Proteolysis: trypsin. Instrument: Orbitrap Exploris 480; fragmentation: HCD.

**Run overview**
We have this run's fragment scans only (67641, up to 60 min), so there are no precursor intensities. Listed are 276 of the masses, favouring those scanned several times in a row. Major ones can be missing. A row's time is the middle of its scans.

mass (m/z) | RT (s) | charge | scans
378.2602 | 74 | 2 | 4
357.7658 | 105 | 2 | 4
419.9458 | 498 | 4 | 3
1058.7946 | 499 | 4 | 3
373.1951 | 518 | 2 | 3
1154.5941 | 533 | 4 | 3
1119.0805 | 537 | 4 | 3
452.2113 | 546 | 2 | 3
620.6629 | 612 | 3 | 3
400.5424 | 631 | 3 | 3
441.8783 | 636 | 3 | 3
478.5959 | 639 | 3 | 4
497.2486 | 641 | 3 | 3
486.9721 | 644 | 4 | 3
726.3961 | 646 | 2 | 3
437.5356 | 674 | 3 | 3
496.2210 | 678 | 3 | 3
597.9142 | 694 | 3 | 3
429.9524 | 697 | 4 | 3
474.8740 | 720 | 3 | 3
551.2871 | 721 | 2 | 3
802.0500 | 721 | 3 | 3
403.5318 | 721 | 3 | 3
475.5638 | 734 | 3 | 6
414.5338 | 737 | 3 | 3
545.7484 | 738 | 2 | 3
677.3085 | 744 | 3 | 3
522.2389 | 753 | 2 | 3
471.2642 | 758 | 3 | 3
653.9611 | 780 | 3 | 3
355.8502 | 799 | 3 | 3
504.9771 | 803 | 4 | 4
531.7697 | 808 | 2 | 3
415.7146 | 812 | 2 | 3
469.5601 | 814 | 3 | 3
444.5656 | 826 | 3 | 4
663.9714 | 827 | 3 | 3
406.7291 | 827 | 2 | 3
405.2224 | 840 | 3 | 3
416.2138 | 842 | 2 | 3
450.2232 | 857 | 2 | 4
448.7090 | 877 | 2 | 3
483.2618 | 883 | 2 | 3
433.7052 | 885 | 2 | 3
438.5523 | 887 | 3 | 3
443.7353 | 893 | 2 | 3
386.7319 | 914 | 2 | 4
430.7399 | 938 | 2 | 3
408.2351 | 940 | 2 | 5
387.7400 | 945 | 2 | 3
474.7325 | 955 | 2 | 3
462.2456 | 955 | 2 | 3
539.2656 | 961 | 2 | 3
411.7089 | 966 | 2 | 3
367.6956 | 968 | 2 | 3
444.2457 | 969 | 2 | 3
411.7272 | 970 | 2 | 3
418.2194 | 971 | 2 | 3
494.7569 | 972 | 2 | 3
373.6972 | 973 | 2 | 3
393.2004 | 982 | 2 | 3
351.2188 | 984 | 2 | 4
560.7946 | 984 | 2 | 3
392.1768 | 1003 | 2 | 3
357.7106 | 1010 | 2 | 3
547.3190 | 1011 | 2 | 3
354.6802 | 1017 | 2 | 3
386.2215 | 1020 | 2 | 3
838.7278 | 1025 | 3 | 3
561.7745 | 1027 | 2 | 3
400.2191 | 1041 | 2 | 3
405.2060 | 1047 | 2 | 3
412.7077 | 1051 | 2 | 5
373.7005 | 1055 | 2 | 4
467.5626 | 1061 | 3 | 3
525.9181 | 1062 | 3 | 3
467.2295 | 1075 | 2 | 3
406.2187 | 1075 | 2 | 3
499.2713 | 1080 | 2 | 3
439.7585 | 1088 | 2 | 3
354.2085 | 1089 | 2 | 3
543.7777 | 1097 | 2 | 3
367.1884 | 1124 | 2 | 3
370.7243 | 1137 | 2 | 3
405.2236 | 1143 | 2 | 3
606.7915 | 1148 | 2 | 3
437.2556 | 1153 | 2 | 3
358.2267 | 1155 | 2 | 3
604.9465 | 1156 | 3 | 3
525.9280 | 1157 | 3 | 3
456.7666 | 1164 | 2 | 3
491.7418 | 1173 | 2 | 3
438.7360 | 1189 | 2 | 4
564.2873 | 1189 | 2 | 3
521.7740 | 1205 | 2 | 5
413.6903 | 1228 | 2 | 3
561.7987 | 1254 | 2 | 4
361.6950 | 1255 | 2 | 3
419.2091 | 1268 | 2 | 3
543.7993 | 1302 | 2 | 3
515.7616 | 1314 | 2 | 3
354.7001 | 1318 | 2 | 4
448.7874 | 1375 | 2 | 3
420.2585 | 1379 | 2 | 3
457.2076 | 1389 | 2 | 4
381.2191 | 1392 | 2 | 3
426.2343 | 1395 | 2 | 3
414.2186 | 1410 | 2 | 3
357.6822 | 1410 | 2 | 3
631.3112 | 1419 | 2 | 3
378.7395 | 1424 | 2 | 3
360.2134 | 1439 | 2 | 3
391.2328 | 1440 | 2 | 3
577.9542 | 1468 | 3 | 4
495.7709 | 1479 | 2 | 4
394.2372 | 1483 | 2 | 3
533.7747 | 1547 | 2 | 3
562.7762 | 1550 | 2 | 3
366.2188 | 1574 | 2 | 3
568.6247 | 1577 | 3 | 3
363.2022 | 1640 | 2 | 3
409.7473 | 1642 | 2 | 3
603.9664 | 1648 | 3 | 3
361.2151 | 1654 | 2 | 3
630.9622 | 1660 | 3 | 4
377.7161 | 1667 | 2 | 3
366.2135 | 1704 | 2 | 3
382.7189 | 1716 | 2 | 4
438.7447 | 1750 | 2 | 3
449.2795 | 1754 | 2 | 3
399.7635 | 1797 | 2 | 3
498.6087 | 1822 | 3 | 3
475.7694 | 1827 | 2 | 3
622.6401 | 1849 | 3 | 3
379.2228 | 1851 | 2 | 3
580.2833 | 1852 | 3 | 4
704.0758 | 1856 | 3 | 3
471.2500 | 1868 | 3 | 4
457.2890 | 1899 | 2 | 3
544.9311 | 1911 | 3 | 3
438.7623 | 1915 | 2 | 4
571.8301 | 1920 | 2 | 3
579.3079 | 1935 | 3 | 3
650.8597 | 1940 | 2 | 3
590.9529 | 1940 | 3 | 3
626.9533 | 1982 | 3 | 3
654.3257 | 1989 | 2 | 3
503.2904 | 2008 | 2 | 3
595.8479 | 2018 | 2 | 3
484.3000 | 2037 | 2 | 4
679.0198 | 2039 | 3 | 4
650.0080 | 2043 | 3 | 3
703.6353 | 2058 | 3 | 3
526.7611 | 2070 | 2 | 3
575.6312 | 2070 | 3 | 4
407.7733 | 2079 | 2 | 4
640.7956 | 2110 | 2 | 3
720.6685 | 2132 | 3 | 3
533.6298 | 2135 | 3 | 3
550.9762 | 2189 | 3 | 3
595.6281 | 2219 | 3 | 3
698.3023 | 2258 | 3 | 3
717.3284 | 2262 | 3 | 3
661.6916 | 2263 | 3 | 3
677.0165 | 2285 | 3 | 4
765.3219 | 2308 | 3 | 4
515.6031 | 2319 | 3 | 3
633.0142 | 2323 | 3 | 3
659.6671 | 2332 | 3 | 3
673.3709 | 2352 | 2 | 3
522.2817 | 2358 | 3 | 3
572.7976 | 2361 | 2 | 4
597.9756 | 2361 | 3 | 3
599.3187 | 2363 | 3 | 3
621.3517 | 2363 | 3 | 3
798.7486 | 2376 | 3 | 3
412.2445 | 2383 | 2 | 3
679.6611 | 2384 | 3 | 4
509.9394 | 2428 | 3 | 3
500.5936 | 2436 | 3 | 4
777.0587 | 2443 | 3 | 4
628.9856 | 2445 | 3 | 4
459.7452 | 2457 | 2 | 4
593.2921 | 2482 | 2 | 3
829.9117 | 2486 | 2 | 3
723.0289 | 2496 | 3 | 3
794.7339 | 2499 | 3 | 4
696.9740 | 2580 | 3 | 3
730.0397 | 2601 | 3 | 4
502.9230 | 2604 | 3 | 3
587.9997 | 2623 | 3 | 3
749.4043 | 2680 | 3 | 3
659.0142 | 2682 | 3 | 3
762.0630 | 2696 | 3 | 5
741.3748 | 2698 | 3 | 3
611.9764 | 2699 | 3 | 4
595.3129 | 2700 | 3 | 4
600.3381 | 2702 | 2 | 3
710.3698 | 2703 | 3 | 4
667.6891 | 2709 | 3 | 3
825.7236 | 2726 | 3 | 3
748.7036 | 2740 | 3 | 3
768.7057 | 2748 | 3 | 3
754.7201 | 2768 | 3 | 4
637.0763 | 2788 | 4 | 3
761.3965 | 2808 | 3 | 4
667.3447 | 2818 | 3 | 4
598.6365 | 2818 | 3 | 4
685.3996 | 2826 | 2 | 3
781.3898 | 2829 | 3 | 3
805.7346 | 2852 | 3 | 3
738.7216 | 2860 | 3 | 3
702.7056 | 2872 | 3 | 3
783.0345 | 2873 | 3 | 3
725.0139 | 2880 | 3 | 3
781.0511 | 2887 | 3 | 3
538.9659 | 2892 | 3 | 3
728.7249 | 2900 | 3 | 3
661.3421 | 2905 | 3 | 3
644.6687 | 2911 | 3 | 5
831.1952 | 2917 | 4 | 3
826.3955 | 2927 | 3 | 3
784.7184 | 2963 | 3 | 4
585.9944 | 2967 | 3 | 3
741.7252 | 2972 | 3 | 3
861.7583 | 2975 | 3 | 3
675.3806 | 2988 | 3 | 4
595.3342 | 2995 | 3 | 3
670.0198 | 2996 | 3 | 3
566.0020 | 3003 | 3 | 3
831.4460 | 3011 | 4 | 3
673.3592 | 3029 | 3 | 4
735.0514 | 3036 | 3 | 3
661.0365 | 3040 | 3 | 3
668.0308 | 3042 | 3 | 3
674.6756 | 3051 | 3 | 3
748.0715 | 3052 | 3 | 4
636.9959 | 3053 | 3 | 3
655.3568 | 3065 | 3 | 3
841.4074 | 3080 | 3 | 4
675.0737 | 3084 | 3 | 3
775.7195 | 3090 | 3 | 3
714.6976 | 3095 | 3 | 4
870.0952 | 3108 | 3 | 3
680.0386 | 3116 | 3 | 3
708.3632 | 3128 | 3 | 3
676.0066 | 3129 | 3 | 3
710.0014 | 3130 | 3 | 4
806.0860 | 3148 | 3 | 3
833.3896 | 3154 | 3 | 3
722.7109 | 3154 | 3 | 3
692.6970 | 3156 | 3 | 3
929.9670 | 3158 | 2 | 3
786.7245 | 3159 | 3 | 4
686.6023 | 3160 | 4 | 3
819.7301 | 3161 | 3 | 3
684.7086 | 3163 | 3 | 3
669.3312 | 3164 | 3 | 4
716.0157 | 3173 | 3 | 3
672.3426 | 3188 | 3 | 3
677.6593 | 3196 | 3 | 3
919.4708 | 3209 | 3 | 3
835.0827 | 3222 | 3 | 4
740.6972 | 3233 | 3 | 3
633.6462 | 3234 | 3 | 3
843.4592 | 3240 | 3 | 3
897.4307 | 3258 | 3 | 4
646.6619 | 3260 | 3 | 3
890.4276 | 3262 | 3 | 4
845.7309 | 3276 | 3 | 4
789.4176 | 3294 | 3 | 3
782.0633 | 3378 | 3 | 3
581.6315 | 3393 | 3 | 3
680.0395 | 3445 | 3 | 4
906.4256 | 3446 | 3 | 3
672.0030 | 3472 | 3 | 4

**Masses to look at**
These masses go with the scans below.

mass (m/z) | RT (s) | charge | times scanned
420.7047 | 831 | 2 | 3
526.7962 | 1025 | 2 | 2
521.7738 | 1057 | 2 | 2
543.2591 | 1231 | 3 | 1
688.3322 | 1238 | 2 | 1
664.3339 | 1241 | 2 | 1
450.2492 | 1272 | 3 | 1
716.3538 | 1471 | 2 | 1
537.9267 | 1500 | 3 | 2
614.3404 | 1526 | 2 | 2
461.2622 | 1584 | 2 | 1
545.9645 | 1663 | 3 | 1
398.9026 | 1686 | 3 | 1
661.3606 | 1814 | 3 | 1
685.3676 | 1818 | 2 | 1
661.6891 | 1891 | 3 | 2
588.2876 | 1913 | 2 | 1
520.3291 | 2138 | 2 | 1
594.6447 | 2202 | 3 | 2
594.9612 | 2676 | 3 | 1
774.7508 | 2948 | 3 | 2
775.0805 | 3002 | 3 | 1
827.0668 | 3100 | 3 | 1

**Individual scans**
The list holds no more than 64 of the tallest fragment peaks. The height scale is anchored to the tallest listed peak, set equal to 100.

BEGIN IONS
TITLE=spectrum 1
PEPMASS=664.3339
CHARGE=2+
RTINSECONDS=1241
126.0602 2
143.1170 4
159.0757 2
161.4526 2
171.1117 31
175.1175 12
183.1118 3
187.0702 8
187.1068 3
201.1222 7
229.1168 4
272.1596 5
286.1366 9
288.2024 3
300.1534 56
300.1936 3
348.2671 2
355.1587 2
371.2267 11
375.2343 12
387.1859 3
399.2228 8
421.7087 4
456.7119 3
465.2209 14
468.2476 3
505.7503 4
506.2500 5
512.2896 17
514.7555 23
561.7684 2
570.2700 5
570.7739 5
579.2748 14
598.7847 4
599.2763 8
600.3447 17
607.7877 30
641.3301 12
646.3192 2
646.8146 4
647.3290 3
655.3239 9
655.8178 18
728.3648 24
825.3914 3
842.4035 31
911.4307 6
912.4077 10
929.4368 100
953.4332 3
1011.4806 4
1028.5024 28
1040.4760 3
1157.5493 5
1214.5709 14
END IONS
Annotated peaks: 175.1175 [y1], 288.2024 [y2], 375.2343 [y3], 512.2896 [y4], 641.3301 [y5], 728.3648 [y6], 842.4035 [y7], 421.7087 [y7++], 929.4368 [y8], 465.2209 [y8++], 1028.5024 [y9], 514.7555 [y9++], 1157.5493 [y10], 579.2748 [y10++], 1214.5709 [y11], 607.7877 [y11++], 171.1117 [b2], 300.1534 [b3], 399.2228 [b4], 953.4332 [b9], 825.3914 [y7-NH3], 911.4307 [y8-H2O], 912.4077 [y8-NH3], 456.7119 [y8-NH3++], 1011.4806 [y9-NH3], 505.7503 [y9-H2O++], 506.2500 [y9-NH3++], 570.2700 [y10-H2O++], 570.7739 [y10-NH3++], 598.7847 [y11-H2O++], 599.2763 [y11-NH3++], 468.2476 [b5-H2O], 143.1170 [a2], 272.1596 [a3], 371.2267 [a4], 655.3239 [p-H2O++], 655.8178 [p-NH3++], 159.0757 [int(GE-CO)], 183.1118 [int(SL-H2O)], 187.0702 [int(GE)], 187.1068 [int(VS)], 201.1222 [int(SL)], 229.1168 [int(EV)], 286.1366 [int(GEV)]
Peptide call: LGEVSNSEHSLR, 99%

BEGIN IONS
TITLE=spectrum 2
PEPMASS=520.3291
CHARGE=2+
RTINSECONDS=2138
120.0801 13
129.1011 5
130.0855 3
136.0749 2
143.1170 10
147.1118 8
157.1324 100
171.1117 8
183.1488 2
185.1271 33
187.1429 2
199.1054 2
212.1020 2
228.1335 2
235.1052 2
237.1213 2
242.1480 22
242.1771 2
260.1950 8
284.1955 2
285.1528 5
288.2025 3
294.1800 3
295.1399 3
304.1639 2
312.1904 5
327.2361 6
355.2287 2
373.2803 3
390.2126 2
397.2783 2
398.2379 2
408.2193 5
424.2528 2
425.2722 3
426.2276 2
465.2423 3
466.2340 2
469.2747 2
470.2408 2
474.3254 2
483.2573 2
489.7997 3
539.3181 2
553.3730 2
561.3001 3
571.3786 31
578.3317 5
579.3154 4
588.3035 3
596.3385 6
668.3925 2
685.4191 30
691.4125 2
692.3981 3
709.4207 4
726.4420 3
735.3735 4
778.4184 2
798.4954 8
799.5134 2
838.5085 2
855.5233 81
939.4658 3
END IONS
Annotated peaks: 147.1118 [y1], 260.1950 [y2], 373.2803 [y3], 474.3254 [y4], 571.3786 [y5], 685.4191 [y6], 798.4954 [y7], 855.5233 [y8], 185.1271 [b2], 242.1480 [b3], 355.2287 [b4], 469.2747 [b5], 129.1011 [y1-H2O], 130.0855 [y1-NH3], 668.3925 [y6-NH3], 157.1324 [a2], 327.2361 [a4], 143.1170 [int(LG-CO)], 171.1117 [int(LG)], 199.1054 [int(PT)], 212.1020 [int(NP)], 228.1335 [int(LN)], 284.1955 [int(LGL)], 285.1528 [int(GLN)], 294.1800 [int(PTI-H2O)], 312.1904 [int(PTI)], 398.2379 [int(LGLN)], 425.2722 [int(PTII)]
Peptide call: ALGLNPTIIK, 99%

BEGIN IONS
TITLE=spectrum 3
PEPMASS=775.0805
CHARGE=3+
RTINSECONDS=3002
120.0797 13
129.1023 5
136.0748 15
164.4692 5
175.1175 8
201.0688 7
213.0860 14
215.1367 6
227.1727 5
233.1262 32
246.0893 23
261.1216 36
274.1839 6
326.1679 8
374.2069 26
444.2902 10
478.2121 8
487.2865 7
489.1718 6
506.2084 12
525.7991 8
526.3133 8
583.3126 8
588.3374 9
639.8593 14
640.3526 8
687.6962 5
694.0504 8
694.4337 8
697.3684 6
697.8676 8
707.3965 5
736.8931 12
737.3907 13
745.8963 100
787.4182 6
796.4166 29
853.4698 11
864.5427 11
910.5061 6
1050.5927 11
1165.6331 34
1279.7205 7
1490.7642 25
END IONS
Annotated peaks: 175.1175 [y1], 274.1839 [y2], 444.2902 [y4], 694.4337 [y6], 864.5427 [y8], 1050.5927 [y10], 525.7991 [y10++], 1165.6331 [y11], 583.3126 [y11++], 639.8593 [y12++], 697.3684 [y13++], 1490.7642 [y14], 745.8963 [y14++], 796.4166 [y15++], 246.0893 [b2], 506.2084 [b4], 736.8931 [y14-H2O++], 737.3907 [y14-NH3++], 787.4182 [y15-H2O++], 489.1718 [b4-NH3], 478.2121 [a4], 213.0860 [int(PD)], 215.1367 [int(LT)], 227.1727 [int(IL)], 233.1262 [int(PY-CO)], 261.1216 [int(PY)], 326.1679 [int(PDL)], 374.2069 [int(PYI)], 487.2865 [int(PYIL)], 588.3374 [int(PYILT)], 136.0748 [Imm-Y], 697.8676 [y13++ iso1]
Peptide call: MNPYILTPDLN[+0.9840]GEGLHIGIVR, 90%

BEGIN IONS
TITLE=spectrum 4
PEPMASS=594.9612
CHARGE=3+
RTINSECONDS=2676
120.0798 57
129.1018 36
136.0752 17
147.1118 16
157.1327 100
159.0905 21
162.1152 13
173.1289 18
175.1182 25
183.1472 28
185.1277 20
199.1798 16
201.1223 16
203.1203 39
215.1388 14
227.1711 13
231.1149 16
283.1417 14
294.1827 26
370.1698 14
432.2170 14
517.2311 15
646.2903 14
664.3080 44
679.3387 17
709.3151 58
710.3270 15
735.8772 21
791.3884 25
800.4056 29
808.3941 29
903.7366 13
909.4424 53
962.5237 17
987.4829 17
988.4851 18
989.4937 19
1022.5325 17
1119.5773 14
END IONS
Annotated peaks: 175.1182 [y1], 432.2170 [y3], 709.3151 [y5], 808.3941 [y6], 909.4424 [y7], 1022.5325 [y8], 1119.5773 [y9], 283.1417 [b3], 370.1698 [b4], 517.2311 [b5], 664.3080 [b6], 646.2903 [b6-H2O], 120.0798 [Imm-F], 136.0752 [Imm-Y]
Peptide call: PGQSFFPLTVNYQER, 90%

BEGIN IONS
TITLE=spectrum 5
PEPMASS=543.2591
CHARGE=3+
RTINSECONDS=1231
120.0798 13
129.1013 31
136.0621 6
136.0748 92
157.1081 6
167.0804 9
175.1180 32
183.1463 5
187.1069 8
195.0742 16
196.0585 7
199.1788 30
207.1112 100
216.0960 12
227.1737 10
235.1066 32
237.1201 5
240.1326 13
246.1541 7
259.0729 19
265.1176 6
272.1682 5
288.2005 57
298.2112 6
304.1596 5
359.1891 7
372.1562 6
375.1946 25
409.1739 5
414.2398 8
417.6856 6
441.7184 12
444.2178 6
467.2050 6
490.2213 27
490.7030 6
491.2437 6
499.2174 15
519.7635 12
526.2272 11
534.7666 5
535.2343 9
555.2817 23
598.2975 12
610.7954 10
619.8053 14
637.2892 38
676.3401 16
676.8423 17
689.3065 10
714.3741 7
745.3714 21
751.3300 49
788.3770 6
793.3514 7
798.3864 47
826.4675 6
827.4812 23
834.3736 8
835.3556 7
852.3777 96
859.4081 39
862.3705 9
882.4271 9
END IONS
Annotated peaks: 175.1180 [y1], 598.2975 [y5], 745.3714 [y6], 882.4271 [y7], 441.7184 [y7++], 519.7635 [y9++], 555.2817 [y10++], 619.8053 [y11++], 676.3401 [y12++], 157.1081 [y1-H2O], 610.7954 [y11-H2O++], 259.0729 [b2-H2O], 372.1562 [b3-H2O], 535.2343 [b10-H2O++], 120.0798 [Imm-F], 676.8423 [y12++ iso1]
Peptide call: EM[+15.9949]LEAGVHFGHQTR, 99%

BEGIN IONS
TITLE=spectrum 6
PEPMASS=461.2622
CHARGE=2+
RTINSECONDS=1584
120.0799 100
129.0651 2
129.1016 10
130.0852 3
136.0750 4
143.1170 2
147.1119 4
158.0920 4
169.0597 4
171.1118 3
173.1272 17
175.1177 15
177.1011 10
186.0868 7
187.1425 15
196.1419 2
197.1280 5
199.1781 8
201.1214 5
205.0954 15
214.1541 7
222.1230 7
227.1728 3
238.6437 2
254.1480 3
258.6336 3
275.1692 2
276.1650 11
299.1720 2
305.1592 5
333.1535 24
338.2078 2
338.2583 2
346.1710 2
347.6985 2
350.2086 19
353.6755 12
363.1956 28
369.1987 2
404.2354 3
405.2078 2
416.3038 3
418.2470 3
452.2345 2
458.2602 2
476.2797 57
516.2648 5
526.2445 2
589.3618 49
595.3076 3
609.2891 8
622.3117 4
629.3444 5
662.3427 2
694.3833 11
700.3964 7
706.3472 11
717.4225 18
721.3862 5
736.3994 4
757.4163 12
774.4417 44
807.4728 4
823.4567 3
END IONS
Annotated peaks: 175.1177 [y1], 276.1650 [y2], 363.1956 [y3], 476.2797 [y4], 238.6437 [y4++], 589.3618 [y5], 717.4225 [y6], 774.4417 [y7], 205.0954 [b2], 333.1535 [b3], 158.0920 [y1-NH3], 346.1710 [y3-NH3], 700.3964 [y6-NH3], 350.2086 [y6-H2O++], 757.4163 [y7-NH3], 177.1011 [a2], 305.1592 [a3], 173.1272 [int(LS-CO)], 186.0868 [int(GQ)], 199.1781 [int(IL-CO)], 201.1214 [int(LS)], 227.1728 [int(IL)], 299.1720 [int(GQI)], 120.0799 [Imm-F]
Peptide call: FGQILSTR, 99%

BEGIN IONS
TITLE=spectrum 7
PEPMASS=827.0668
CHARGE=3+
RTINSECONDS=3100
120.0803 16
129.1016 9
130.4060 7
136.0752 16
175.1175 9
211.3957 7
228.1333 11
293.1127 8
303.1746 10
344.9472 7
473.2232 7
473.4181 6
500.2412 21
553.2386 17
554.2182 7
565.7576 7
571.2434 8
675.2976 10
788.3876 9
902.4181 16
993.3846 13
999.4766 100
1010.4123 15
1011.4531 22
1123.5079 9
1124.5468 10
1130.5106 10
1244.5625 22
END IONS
Annotated peaks: no ion series assigned
Peptide call: unassigned

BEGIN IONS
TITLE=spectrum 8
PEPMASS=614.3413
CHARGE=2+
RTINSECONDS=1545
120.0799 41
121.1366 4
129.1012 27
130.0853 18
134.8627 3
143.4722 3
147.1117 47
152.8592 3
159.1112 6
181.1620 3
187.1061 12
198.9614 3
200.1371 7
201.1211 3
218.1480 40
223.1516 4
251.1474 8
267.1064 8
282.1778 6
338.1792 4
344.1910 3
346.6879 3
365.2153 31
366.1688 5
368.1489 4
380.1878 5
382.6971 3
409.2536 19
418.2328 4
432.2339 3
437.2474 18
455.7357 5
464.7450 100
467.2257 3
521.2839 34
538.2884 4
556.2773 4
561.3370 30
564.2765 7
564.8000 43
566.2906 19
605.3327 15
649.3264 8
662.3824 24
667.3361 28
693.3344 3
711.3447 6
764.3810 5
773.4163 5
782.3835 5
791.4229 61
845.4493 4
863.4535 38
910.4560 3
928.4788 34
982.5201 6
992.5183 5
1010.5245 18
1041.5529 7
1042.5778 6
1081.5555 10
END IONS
Annotated peaks: 147.1117 [y1], 218.1480 [y2], 365.2153 [y3], 561.3370 [y5], 662.3824 [y6], 791.4229 [y7], 928.4788 [y8], 464.7450 [y8++], 1041.5529 [y9], 521.2839 [y9++], 564.8000 [y10++], 187.1061 [b2], 437.2474 [b4], 566.2906 [b5], 667.3361 [b6], 764.3810 [b7], 382.6971 [b7++], 863.4535 [b8], 432.2339 [b8++], 1010.5245 [b9], 1081.5555 [b10], 129.1012 [y1-H2O], 130.0853 [y1-NH3], 200.1371 [y2-H2O], 201.1211 [y2-NH3], 773.4163 [y7-H2O], 455.7357 [y8-H2O++], 282.1778 [b3-H2O], 649.3264 [b6-H2O], 845.4493 [b8-H2O], 992.5183 [b9-H2O], 159.1112 [a2], 409.2536 [a4], 605.3327 [p-H2O++], 223.1516 [int(LH-CO)], 251.1474 [int(LH)], 267.1064 [int(HE)], 338.1792 [int(SLH)], 344.1910 [int(PVF)], 380.1878 [int(LHE)], 120.0799 [Imm-F]
Peptide call: VSLHETPVFAK, 99%

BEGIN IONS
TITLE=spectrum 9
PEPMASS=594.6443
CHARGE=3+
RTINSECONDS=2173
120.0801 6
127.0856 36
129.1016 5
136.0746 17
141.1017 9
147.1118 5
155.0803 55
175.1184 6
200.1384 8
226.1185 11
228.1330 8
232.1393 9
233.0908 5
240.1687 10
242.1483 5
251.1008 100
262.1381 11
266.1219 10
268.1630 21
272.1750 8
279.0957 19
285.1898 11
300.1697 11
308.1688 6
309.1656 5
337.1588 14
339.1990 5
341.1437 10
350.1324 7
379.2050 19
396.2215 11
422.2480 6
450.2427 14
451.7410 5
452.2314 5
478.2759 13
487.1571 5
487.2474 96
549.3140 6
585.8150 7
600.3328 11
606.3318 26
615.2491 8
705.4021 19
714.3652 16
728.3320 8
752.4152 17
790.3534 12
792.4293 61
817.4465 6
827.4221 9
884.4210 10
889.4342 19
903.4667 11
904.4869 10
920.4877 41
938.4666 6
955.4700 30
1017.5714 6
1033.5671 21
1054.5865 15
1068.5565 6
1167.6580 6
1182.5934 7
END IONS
Annotated peaks: 147.1118 [y1], 262.1381 [y2], 487.2474 [y4], 600.3328 [y5], 714.3652 [y6], 1054.5865 [y10], 1167.6580 [y11], 752.4152 [y15++], 279.0957 [b2], 350.1324 [b3], 615.2491 [b6], 728.3320 [b7], 884.4210 [b9], 1182.5934 [b12], 129.1016 [y1-H2O], 251.1008 [a2], 228.1330 [int(VGA)], 242.1483 [int(GAL)], 266.1219 [int(AGH)], 308.1688 [int(GHI)], 337.1588 [int(AAGH)], 339.1990 [int(IPQ)], 341.1437 [int(PQD)], 136.0746 [Imm-Y]
Peptide call: DYAAGHIVGALNIPQDK, 99%
Likely interfering peptide: GPLQSVQVFGR, charge 2, m/z 594.33; its peaks: 155.0803 [b2], 175.1184 [y1], 232.1393 [y2], 268.1630 [b3], 379.2050 [y3], 396.2215 [b4], 478.2759 [y4], 606.3318 [y5], 705.4021 [y6], 792.4293 [y7], 920.4877 [y8], 1033.5671 [y9]

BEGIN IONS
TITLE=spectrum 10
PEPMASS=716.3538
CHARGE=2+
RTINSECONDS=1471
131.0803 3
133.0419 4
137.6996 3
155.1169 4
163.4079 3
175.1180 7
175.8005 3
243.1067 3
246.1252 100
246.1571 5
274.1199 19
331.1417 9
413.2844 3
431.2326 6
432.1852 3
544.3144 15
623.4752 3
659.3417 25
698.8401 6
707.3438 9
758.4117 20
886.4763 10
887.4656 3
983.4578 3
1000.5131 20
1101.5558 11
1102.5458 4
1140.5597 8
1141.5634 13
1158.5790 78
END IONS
Annotated peaks: 175.1180 [y1], 246.1571 [y2], 431.2326 [y4], 544.3144 [y5], 659.3417 [y6], 758.4117 [y7], 886.4763 [y8], 1000.5131 [y9], 1101.5558 [y10], 1158.5790 [y11], 274.1199 [b2], 331.1417 [b3], 432.1852 [b4], 1140.5597 [y11-H2O], 1141.5634 [y11-NH3], 983.4578 [b9-H2O], 133.0419 [a1], 246.1252 [a2], 707.3438 [p-H2O++], 243.1067 [int(NQ)]
Peptide call: C[+57.0215]IGTNQVDLNAAR, 99%

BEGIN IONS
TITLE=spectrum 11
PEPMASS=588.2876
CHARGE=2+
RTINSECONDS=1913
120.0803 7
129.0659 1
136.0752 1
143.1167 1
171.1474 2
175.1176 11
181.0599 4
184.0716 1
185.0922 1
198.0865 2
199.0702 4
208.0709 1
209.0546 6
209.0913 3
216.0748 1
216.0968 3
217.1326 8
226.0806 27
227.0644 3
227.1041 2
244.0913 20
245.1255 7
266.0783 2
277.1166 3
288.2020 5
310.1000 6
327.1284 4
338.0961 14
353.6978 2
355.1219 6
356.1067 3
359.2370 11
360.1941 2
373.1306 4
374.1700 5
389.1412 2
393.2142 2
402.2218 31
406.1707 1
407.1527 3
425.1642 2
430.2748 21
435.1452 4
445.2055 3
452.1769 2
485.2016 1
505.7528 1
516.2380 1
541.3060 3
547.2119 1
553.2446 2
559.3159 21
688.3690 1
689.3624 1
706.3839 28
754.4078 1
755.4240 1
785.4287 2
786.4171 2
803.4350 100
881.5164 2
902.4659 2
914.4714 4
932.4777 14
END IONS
Annotated peaks: 175.1176 [y1], 288.2020 [y2], 359.2370 [y3], 430.2748 [y4], 559.3159 [y5], 706.3839 [y6], 353.6978 [y6++], 803.4350 [y7], 402.2218 [y7++], 932.4777 [y8], 244.0913 [b2], 373.1306 [b3], 541.3060 [y5-H2O], 688.3690 [y6-H2O], 689.3624 [y6-NH3], 785.4287 [y7-H2O], 786.4171 [y7-NH3], 393.2142 [y7-H2O++], 914.4714 [y8-H2O], 226.0806 [b2-H2O], 227.0644 [b2-NH3], 355.1219 [b3-H2O], 356.1067 [b3-NH3], 452.1769 [b4-H2O], 216.0968 [a2], 217.1326 [int(PF-CO)], 245.1255 [int(PF)], 277.1166 [int(FE)], 374.1700 [int(EPF)], 445.2055 [int(PFEA)], 516.2380 [int(PFEAA)], 120.0803 [Imm-F]
Peptide call: ENEPFEAALR, 99%

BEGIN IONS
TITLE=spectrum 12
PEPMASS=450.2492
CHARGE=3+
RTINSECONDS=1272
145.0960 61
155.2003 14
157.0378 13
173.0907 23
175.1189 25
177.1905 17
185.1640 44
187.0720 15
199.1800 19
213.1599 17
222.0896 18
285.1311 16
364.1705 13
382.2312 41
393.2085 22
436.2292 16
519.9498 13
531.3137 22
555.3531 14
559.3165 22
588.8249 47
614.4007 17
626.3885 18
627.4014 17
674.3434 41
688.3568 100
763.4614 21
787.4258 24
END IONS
Annotated peaks: 175.1189 [y1], 555.3531 [y5], 626.3885 [y6], 763.4614 [y7], 382.2312 [y7++], 531.3137 [y11++], 588.8249 [y12++], 173.0907 [b2], 145.0960 [a2]
Peptide call: TADAAGVHAVIAPR, 90%

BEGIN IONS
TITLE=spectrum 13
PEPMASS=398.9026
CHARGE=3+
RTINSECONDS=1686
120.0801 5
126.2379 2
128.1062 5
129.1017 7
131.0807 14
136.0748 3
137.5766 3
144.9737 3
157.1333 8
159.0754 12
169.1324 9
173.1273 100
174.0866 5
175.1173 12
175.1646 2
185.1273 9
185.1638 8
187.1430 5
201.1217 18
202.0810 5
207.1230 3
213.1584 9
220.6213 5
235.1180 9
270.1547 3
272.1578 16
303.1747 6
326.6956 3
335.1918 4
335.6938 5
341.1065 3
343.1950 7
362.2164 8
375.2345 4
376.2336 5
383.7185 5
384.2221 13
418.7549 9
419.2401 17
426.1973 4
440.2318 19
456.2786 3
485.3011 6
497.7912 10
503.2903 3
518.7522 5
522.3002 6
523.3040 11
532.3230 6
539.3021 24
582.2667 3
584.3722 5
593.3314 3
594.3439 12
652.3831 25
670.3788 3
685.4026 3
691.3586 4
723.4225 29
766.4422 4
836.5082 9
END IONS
Annotated peaks: 175.1173 [y1], 303.1747 [y2], 440.2318 [y3], 220.6213 [y3++], 539.3021 [y4], 270.1547 [y4++], 652.3831 [y5], 326.6956 [y5++], 723.4225 [y6], 362.2164 [y6++], 836.5082 [y7], 418.7549 [y7++], 497.7912 [y9++], 201.1217 [b2], 173.1273 [a2], 131.0807 [int(SA-CO)], 157.1333 [int(AL-CO)], 159.0754 [int(SA)], 185.1273 [int(AL)], 185.1638 [int(LV-CO)], 213.1584 [int(LV)], 272.1578 [int(SAL)], 343.1950 [int(SALA)]
Peptide call: TVSALALVHQR, 99%

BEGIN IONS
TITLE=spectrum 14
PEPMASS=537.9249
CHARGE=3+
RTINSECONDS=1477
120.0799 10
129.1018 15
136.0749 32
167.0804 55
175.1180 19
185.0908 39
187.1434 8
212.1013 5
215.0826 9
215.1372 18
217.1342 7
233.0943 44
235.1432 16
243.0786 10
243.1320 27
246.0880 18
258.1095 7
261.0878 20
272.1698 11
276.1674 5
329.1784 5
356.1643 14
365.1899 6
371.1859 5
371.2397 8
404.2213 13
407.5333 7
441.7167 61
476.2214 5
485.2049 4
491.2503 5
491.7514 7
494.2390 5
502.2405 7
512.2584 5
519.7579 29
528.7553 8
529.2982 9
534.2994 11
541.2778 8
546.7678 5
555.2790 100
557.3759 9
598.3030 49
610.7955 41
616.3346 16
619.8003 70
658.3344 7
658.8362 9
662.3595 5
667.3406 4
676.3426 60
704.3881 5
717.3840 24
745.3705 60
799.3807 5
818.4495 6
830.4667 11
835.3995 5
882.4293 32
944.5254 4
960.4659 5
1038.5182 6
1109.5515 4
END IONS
Relative to scan 5, the neutral mass is about 16.00 Da lighter. The peaks in common include that scan's y5, y6, y7, y7++, y9++, y10++, y11++ and y12++.
Annotated peaks: 175.1180 [y1], 276.1674 [y2], 404.2213 [y3], 541.2778 [y4], 598.3030 [y5], 745.3705 [y6], 882.4293 [y7], 441.7167 [y7++], 491.2503 [y8++], 1038.5182 [y9], 519.7579 [y9++], 1109.5515 [y10], 555.2790 [y10++], 619.8003 [y11++], 676.3426 [y12++], 261.0878 [b2], 546.7678 [y10-NH3++], 610.7955 [y11-H2O++], 667.3406 [y12-H2O++], 243.0786 [b2-H2O], 356.1643 [b3-H2O], 485.2049 [b4-H2O], 233.0943 [a2], 215.1372 [int(LE-CO)], 243.1320 [int(LE)], 365.1899 [int(AGVH)], 120.0799 [Imm-F]
Peptide call: EMLEAGVHFGHQTR, 90%

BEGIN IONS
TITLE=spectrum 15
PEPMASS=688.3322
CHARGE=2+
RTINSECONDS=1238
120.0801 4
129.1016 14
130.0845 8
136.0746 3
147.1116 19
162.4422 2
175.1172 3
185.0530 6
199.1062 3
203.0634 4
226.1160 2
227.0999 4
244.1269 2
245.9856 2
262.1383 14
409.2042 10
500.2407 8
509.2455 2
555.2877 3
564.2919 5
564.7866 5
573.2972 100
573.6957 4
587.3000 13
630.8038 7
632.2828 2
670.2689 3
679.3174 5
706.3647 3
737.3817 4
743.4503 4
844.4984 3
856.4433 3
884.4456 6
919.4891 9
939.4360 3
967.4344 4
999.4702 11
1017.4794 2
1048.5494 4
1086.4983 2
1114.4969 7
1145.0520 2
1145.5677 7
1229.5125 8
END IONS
Annotated peaks: 147.1116 [y1], 262.1383 [y2], 409.2042 [y3], 706.3647 [y6], 919.4891 [y8], 1048.5494 [y9], 1145.5677 [y10], 573.2972 [y10++], 630.8038 [y11++], 670.2689 [b6], 967.4344 [b9], 1114.4969 [b10], 1229.5125 [b11], 129.1016 [y1-H2O], 130.0845 [y1-NH3], 244.1269 [y2-H2O], 564.2919 [y10-H2O++], 564.7866 [y10-NH3++], 203.0634 [a2], 939.4360 [a9], 679.3174 [p-H2O++], 199.1062 [int(PT)], 227.0999 [int(PE)], 120.0801 [Imm-F]
Peptide call: DDPEGRPTVFDK, 90%

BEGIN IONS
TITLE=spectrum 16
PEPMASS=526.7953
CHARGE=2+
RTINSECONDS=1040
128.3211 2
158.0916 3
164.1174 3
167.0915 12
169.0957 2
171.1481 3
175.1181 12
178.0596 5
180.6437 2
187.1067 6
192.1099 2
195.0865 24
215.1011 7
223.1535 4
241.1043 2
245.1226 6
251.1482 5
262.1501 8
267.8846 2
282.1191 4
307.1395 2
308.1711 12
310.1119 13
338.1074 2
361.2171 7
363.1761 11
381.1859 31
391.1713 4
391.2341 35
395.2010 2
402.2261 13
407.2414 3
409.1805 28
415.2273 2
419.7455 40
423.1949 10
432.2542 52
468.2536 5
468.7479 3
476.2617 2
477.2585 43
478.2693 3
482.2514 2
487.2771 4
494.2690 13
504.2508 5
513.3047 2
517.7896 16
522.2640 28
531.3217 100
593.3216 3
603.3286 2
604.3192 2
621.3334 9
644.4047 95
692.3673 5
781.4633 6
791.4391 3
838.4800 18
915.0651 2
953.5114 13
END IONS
Annotated peaks: 175.1181 [y1], 262.1501 [y2], 361.2171 [y3], 432.2542 [y4], 531.3217 [y5], 644.4047 [y6], 781.4633 [y7], 391.2341 [y7++], 838.4800 [y8], 419.7455 [y8++], 953.5114 [y9], 477.2585 [y9++], 215.1011 [b2], 409.1805 [b4], 522.2640 [b5], 621.3334 [b6], 692.3673 [b7], 791.4391 [b8], 158.0916 [y1-NH3], 245.1226 [y2-NH3], 415.2273 [y4-NH3], 468.2536 [y9-H2O++], 468.7479 [y9-NH3++], 391.1713 [b4-H2O], 504.2508 [b5-H2O], 187.1067 [a2], 381.1859 [a4], 494.2690 [a5], 517.7896 [p-H2O++], 167.0915 [int(GH-CO)], 195.0865 [int(GH)], 223.1535 [int(HL-CO)], 251.1482 [int(HL)], 308.1711 [int(GHL)], 310.1119 [int(DGH)], 423.1949 [int(DGHL)]
Peptide call: VDGHLVAVSR, 99%

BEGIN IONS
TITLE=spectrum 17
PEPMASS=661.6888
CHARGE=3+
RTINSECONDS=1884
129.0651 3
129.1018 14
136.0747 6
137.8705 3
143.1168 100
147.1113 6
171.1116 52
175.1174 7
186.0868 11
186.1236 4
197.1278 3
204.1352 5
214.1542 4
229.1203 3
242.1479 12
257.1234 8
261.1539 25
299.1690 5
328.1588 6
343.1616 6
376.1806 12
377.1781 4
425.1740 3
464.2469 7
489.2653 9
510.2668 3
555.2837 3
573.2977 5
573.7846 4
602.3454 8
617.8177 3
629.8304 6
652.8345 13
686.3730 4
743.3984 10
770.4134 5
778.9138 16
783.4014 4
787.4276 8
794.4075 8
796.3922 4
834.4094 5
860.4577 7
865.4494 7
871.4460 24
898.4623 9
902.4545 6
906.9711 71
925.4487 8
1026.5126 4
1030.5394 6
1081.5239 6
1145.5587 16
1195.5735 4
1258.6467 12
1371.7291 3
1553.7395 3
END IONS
Annotated peaks: 147.1113 [y1], 204.1352 [y2], 261.1539 [y3], 376.1806 [y4], 489.2653 [y5], 602.3454 [y6], 787.4276 [y8], 902.4545 [y9], 1030.5394 [y10], 1145.5587 [y11], 573.2977 [y11++], 1258.6467 [y12], 629.8304 [y12++], 1371.7291 [y13], 686.3730 [y13++], 743.3984 [y14++], 778.9138 [y15++], 871.4460 [y17++], 906.9711 [y18++], 171.1116 [b2], 242.1479 [b3], 299.1690 [b4], 129.1018 [y1-H2O], 186.1236 [y2-H2O], 770.4134 [y8-NH3], 898.4623 [y18-NH3++], 143.1168 [a2], 214.1542 [a3], 129.0651 [int(AG)], 186.0868 [int(GQ)], 257.1234 [int(AGQ)], 328.1588 [int(AGQA)], 343.1616 [int(IN[+0.9840]GG)]
Peptide call: AVAGQANLLDKDGQIIN[+0.9840]GGK, 99%

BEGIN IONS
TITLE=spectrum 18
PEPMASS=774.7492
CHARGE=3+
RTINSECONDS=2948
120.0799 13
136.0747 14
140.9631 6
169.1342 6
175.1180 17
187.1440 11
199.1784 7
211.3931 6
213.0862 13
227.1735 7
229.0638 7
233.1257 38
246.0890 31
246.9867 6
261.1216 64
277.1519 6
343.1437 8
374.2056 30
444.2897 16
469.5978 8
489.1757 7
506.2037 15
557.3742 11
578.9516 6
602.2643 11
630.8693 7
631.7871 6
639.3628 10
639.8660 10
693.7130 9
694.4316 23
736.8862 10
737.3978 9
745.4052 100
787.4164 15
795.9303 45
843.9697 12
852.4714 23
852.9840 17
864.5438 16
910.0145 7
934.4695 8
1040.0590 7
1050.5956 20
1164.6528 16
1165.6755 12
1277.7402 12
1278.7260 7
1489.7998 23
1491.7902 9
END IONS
Against scan 3, the neutral mass is about 0.99 Da lighter. Shared peaks include that scan's b2, b4, y1, y4, y6, y8 and y10. Shifted by that mass, divided by the ion's charge: scan 3's y11 to 1164.6528, y12++ to 639.3628, y14 to 1489.7998, y14++ to 745.4052, y15++ to 795.9303.
Annotated peaks: 175.1180 [y1], 444.2897 [y4], 557.3742 [y5], 694.4316 [y6], 864.5438 [y8], 1050.5956 [y10], 1164.6528 [y11], 639.3628 [y12++], 1489.7998 [y14], 745.4052 [y14++], 795.9303 [y15++], 852.4714 [y16++], 246.0890 [b2], 343.1437 [b3], 506.2037 [b4], 736.8862 [y14-NH3++], 787.4164 [y15-NH3++], 229.0638 [b2-NH3], 489.1757 [b4-NH3], 602.2643 [b5-NH3], 199.1784 [int(IL-CO)], 213.0862 [int(PD)], 227.1735 [int(IL)], 233.1257 [int(PY-CO)], 261.1216 [int(PY)], 277.1519 [int(YI)], 374.2056 [int(PYI)], 136.0747 [Imm-Y], 639.8660 [y12++ iso1]
Peptide call: MNPYILTPDLNGEGLHIGIVR, 99%

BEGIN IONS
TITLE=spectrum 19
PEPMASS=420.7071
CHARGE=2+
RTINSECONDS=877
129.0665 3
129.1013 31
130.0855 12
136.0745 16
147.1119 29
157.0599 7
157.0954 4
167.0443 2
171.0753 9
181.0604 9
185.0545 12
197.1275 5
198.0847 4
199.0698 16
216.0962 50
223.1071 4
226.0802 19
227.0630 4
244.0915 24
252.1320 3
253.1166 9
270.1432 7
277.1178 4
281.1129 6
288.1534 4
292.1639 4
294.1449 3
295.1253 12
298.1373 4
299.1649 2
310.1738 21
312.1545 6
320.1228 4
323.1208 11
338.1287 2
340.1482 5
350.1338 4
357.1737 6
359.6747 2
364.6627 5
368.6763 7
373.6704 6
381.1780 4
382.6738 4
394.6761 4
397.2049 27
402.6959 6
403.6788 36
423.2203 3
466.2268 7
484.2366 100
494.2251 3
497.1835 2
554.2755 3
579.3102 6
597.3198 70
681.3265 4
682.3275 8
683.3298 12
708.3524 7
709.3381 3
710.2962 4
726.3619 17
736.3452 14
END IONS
Annotated peaks: 147.1119 [y1], 310.1738 [y2], 397.2049 [y3], 484.2366 [y4], 597.3198 [y5], 299.1649 [y5++], 726.3619 [y6], 244.0915 [b2], 357.1737 [b3], 129.1013 [y1-H2O], 130.0855 [y1-NH3], 292.1639 [y2-H2O], 466.2268 [y4-H2O], 579.3102 [y5-H2O], 708.3524 [y6-H2O], 709.3381 [y6-NH3], 226.0802 [b2-H2O], 227.0630 [b2-NH3], 340.1482 [b3-NH3], 216.0962 [a2], 270.1432 [int(ISS-H2O)], 288.1534 [int(ISS)], 136.0745 [Imm-Y]
Peptide call: NEISSYK, 50%; or NELSSYK, 50%

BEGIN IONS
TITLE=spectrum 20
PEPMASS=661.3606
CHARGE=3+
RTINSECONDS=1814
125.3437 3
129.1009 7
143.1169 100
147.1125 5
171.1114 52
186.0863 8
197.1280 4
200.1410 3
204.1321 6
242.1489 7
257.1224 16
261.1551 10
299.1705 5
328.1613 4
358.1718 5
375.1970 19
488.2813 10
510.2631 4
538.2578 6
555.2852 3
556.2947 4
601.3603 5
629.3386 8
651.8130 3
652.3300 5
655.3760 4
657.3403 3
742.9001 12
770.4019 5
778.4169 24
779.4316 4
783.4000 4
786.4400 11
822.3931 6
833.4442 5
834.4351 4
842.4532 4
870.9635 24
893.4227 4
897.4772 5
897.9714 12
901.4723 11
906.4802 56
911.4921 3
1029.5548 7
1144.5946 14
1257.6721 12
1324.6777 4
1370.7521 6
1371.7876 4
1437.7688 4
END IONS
Against scan 17, the neutral mass is about 0.98 Da lighter. The peaks in common include scan 17's b2, b3, b4, y1, y2 and y3. Moved by the same mass: scan 17's y4 to 375.1970, y5 to 488.2813, y6 to 601.3603, y8 to 786.4400, y9 to 901.4723.
Annotated peaks: 147.1125 [y1], 204.1321 [y2], 261.1551 [y3], 375.1970 [y4], 488.2813 [y5], 601.3603 [y6], 786.4400 [y8], 901.4723 [y9], 1029.5548 [y10], 1144.5946 [y11], 1257.6721 [y12], 629.3386 [y12++], 1370.7521 [y13], 742.9001 [y14++], 778.4169 [y15++], 842.4532 [y16++], 870.9635 [y17++], 906.4802 [y18++], 171.1114 [b2], 242.1489 [b3], 299.1705 [b4], 129.1009 [y1-H2O], 358.1718 [y4-NH3], 833.4442 [y16-H2O++], 897.4772 [y18-H2O++], 897.9714 [y18-NH3++], 143.1169 [a2], 186.0863 [int(GQ)], 257.1224 [int(AGQ)], 328.1613 [int(AGQA)]
Peptide call: AVAGQANLLDKDGQIINGGK, 99%

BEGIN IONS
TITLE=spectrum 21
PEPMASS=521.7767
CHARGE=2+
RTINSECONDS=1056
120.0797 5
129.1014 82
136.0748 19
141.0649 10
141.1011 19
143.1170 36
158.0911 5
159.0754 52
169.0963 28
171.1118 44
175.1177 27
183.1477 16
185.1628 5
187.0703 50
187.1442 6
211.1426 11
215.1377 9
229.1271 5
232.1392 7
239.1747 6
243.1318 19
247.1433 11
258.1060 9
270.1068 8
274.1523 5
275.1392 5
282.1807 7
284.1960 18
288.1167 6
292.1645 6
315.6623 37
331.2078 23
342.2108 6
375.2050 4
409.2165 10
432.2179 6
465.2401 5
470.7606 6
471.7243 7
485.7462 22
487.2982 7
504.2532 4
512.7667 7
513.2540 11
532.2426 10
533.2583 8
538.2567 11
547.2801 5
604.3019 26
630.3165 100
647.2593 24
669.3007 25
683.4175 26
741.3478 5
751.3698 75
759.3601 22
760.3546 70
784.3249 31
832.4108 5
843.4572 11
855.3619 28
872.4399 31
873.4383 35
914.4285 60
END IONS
Annotated peaks: 175.1177 [y1], 232.1392 [y2], 432.2179 [y4], 630.3165 [y6], 315.6623 [y6++], 759.3601 [y7], 872.4399 [y8], 171.1118 [b2], 284.1960 [b3], 158.0911 [y1-NH3], 741.3478 [y7-H2O], 143.1170 [a2], 512.7667 [p-H2O++]
Peptide call: AVLEPTAEGR, 90%
Likely interfering peptide: DAADMEYAR, charge 2, m/z 521.22; its peaks: 187.0703 [b2], 258.1060 [b3], 409.2165 [y3], 538.2567 [y4], 669.3007 [y5], 784.3249 [y6], 855.3619 [y7]

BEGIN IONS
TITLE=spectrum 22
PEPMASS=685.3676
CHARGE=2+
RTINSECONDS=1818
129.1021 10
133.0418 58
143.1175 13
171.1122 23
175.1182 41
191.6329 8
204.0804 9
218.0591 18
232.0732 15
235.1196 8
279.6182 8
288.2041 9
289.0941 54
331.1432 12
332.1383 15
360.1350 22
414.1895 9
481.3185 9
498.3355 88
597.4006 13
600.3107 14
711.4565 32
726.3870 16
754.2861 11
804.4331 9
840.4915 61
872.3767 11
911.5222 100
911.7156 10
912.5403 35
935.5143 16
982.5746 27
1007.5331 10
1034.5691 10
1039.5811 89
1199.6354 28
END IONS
Annotated peaks: 175.1182 [y1], 288.2041 [y2], 498.3355 [y4], 597.4006 [y5], 711.4565 [y6], 840.4915 [y7], 911.5222 [y8], 982.5746 [y9], 1039.5811 [y10], 1199.6354 [y11], 600.3107 [y11++], 171.1122 [b2], 331.1432 [b3], 872.3767 [b9], 481.3185 [y4-NH3], 143.1175 [a2], 204.0804 [int(AC[+57.0215]-CO)], 218.0591 [int(C[+57.0215]G)], 232.0732 [int(AC[+57.0215])], 289.0941 [int(AC[+57.0215]G)], 360.1350 [int(AC[+57.0215]GA)], 133.0418 [Imm-C(cam)]
Peptide call: VAC[+57.0215]GAAENVPLIR, 99%

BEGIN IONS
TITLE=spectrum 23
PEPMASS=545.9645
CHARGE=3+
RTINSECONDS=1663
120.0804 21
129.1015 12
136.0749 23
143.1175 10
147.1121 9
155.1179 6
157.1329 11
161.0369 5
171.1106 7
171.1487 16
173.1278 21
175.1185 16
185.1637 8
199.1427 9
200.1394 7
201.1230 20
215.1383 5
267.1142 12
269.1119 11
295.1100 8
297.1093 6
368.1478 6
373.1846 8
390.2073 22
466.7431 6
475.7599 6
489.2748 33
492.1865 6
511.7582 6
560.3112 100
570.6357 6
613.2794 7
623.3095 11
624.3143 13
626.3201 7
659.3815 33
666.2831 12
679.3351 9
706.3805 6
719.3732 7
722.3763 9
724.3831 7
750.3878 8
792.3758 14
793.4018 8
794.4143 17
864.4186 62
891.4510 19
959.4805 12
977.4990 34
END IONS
Annotated peaks: 175.1185 [y1], 390.2073 [y3], 489.2748 [y4], 560.3112 [y5], 659.3815 [y6], 719.3732 [y13++], 199.1427 [b2], 679.3351 [b6], 864.4186 [b8], 977.4990 [b9], 373.1846 [y3-NH3], 959.4805 [b9-H2O], 722.3763 [b14-H2O++], 171.1487 [a2], 143.1175 [int(VA-CO)], 171.1106 [int(VA)]
Peptide call: VVLDHDANIVAVSQR, 99%

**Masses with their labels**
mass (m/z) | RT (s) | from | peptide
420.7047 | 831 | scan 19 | NEISSYK (I or L uncertain)
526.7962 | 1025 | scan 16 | VDGHLVAVSR
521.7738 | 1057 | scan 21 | AVLEPTAEGR
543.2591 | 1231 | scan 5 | EM[+15.9949]LEAGVHFGHQTR
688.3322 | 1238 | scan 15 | DDPEGRPTVFDK
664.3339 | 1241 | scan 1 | LGEVSNSEHSLR
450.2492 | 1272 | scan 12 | TADAAGVHAVIAPR
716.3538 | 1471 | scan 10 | C[+57.0215]IGTNQVDLNAAR
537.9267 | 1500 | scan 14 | EMLEAGVHFGHQTR
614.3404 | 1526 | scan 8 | VSLHETPVFAK
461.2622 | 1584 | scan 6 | FGQILSTR
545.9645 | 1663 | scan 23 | VVLDHDANIVAVSQR
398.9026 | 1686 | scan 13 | TVSALALVHQR
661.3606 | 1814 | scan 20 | AVAGQANLLDKDGQIINGGK
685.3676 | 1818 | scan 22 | VAC[+57.0215]GAAENVPLIR
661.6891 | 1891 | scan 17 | AVAGQANLLDKDGQIIN[+0.9840]GGK
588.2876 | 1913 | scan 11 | ENEPFEAALR
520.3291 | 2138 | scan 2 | ALGLNPTIIK
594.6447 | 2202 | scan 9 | DYAAGHIVGALNIPQDK
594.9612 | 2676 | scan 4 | PGQSFFPLTVNYQER
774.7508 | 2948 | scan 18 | MNPYILTPDLNGEGLHIGIVR
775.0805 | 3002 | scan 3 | MNPYILTPDLN[+0.9840]GEGLHIGIVR
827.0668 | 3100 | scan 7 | unknown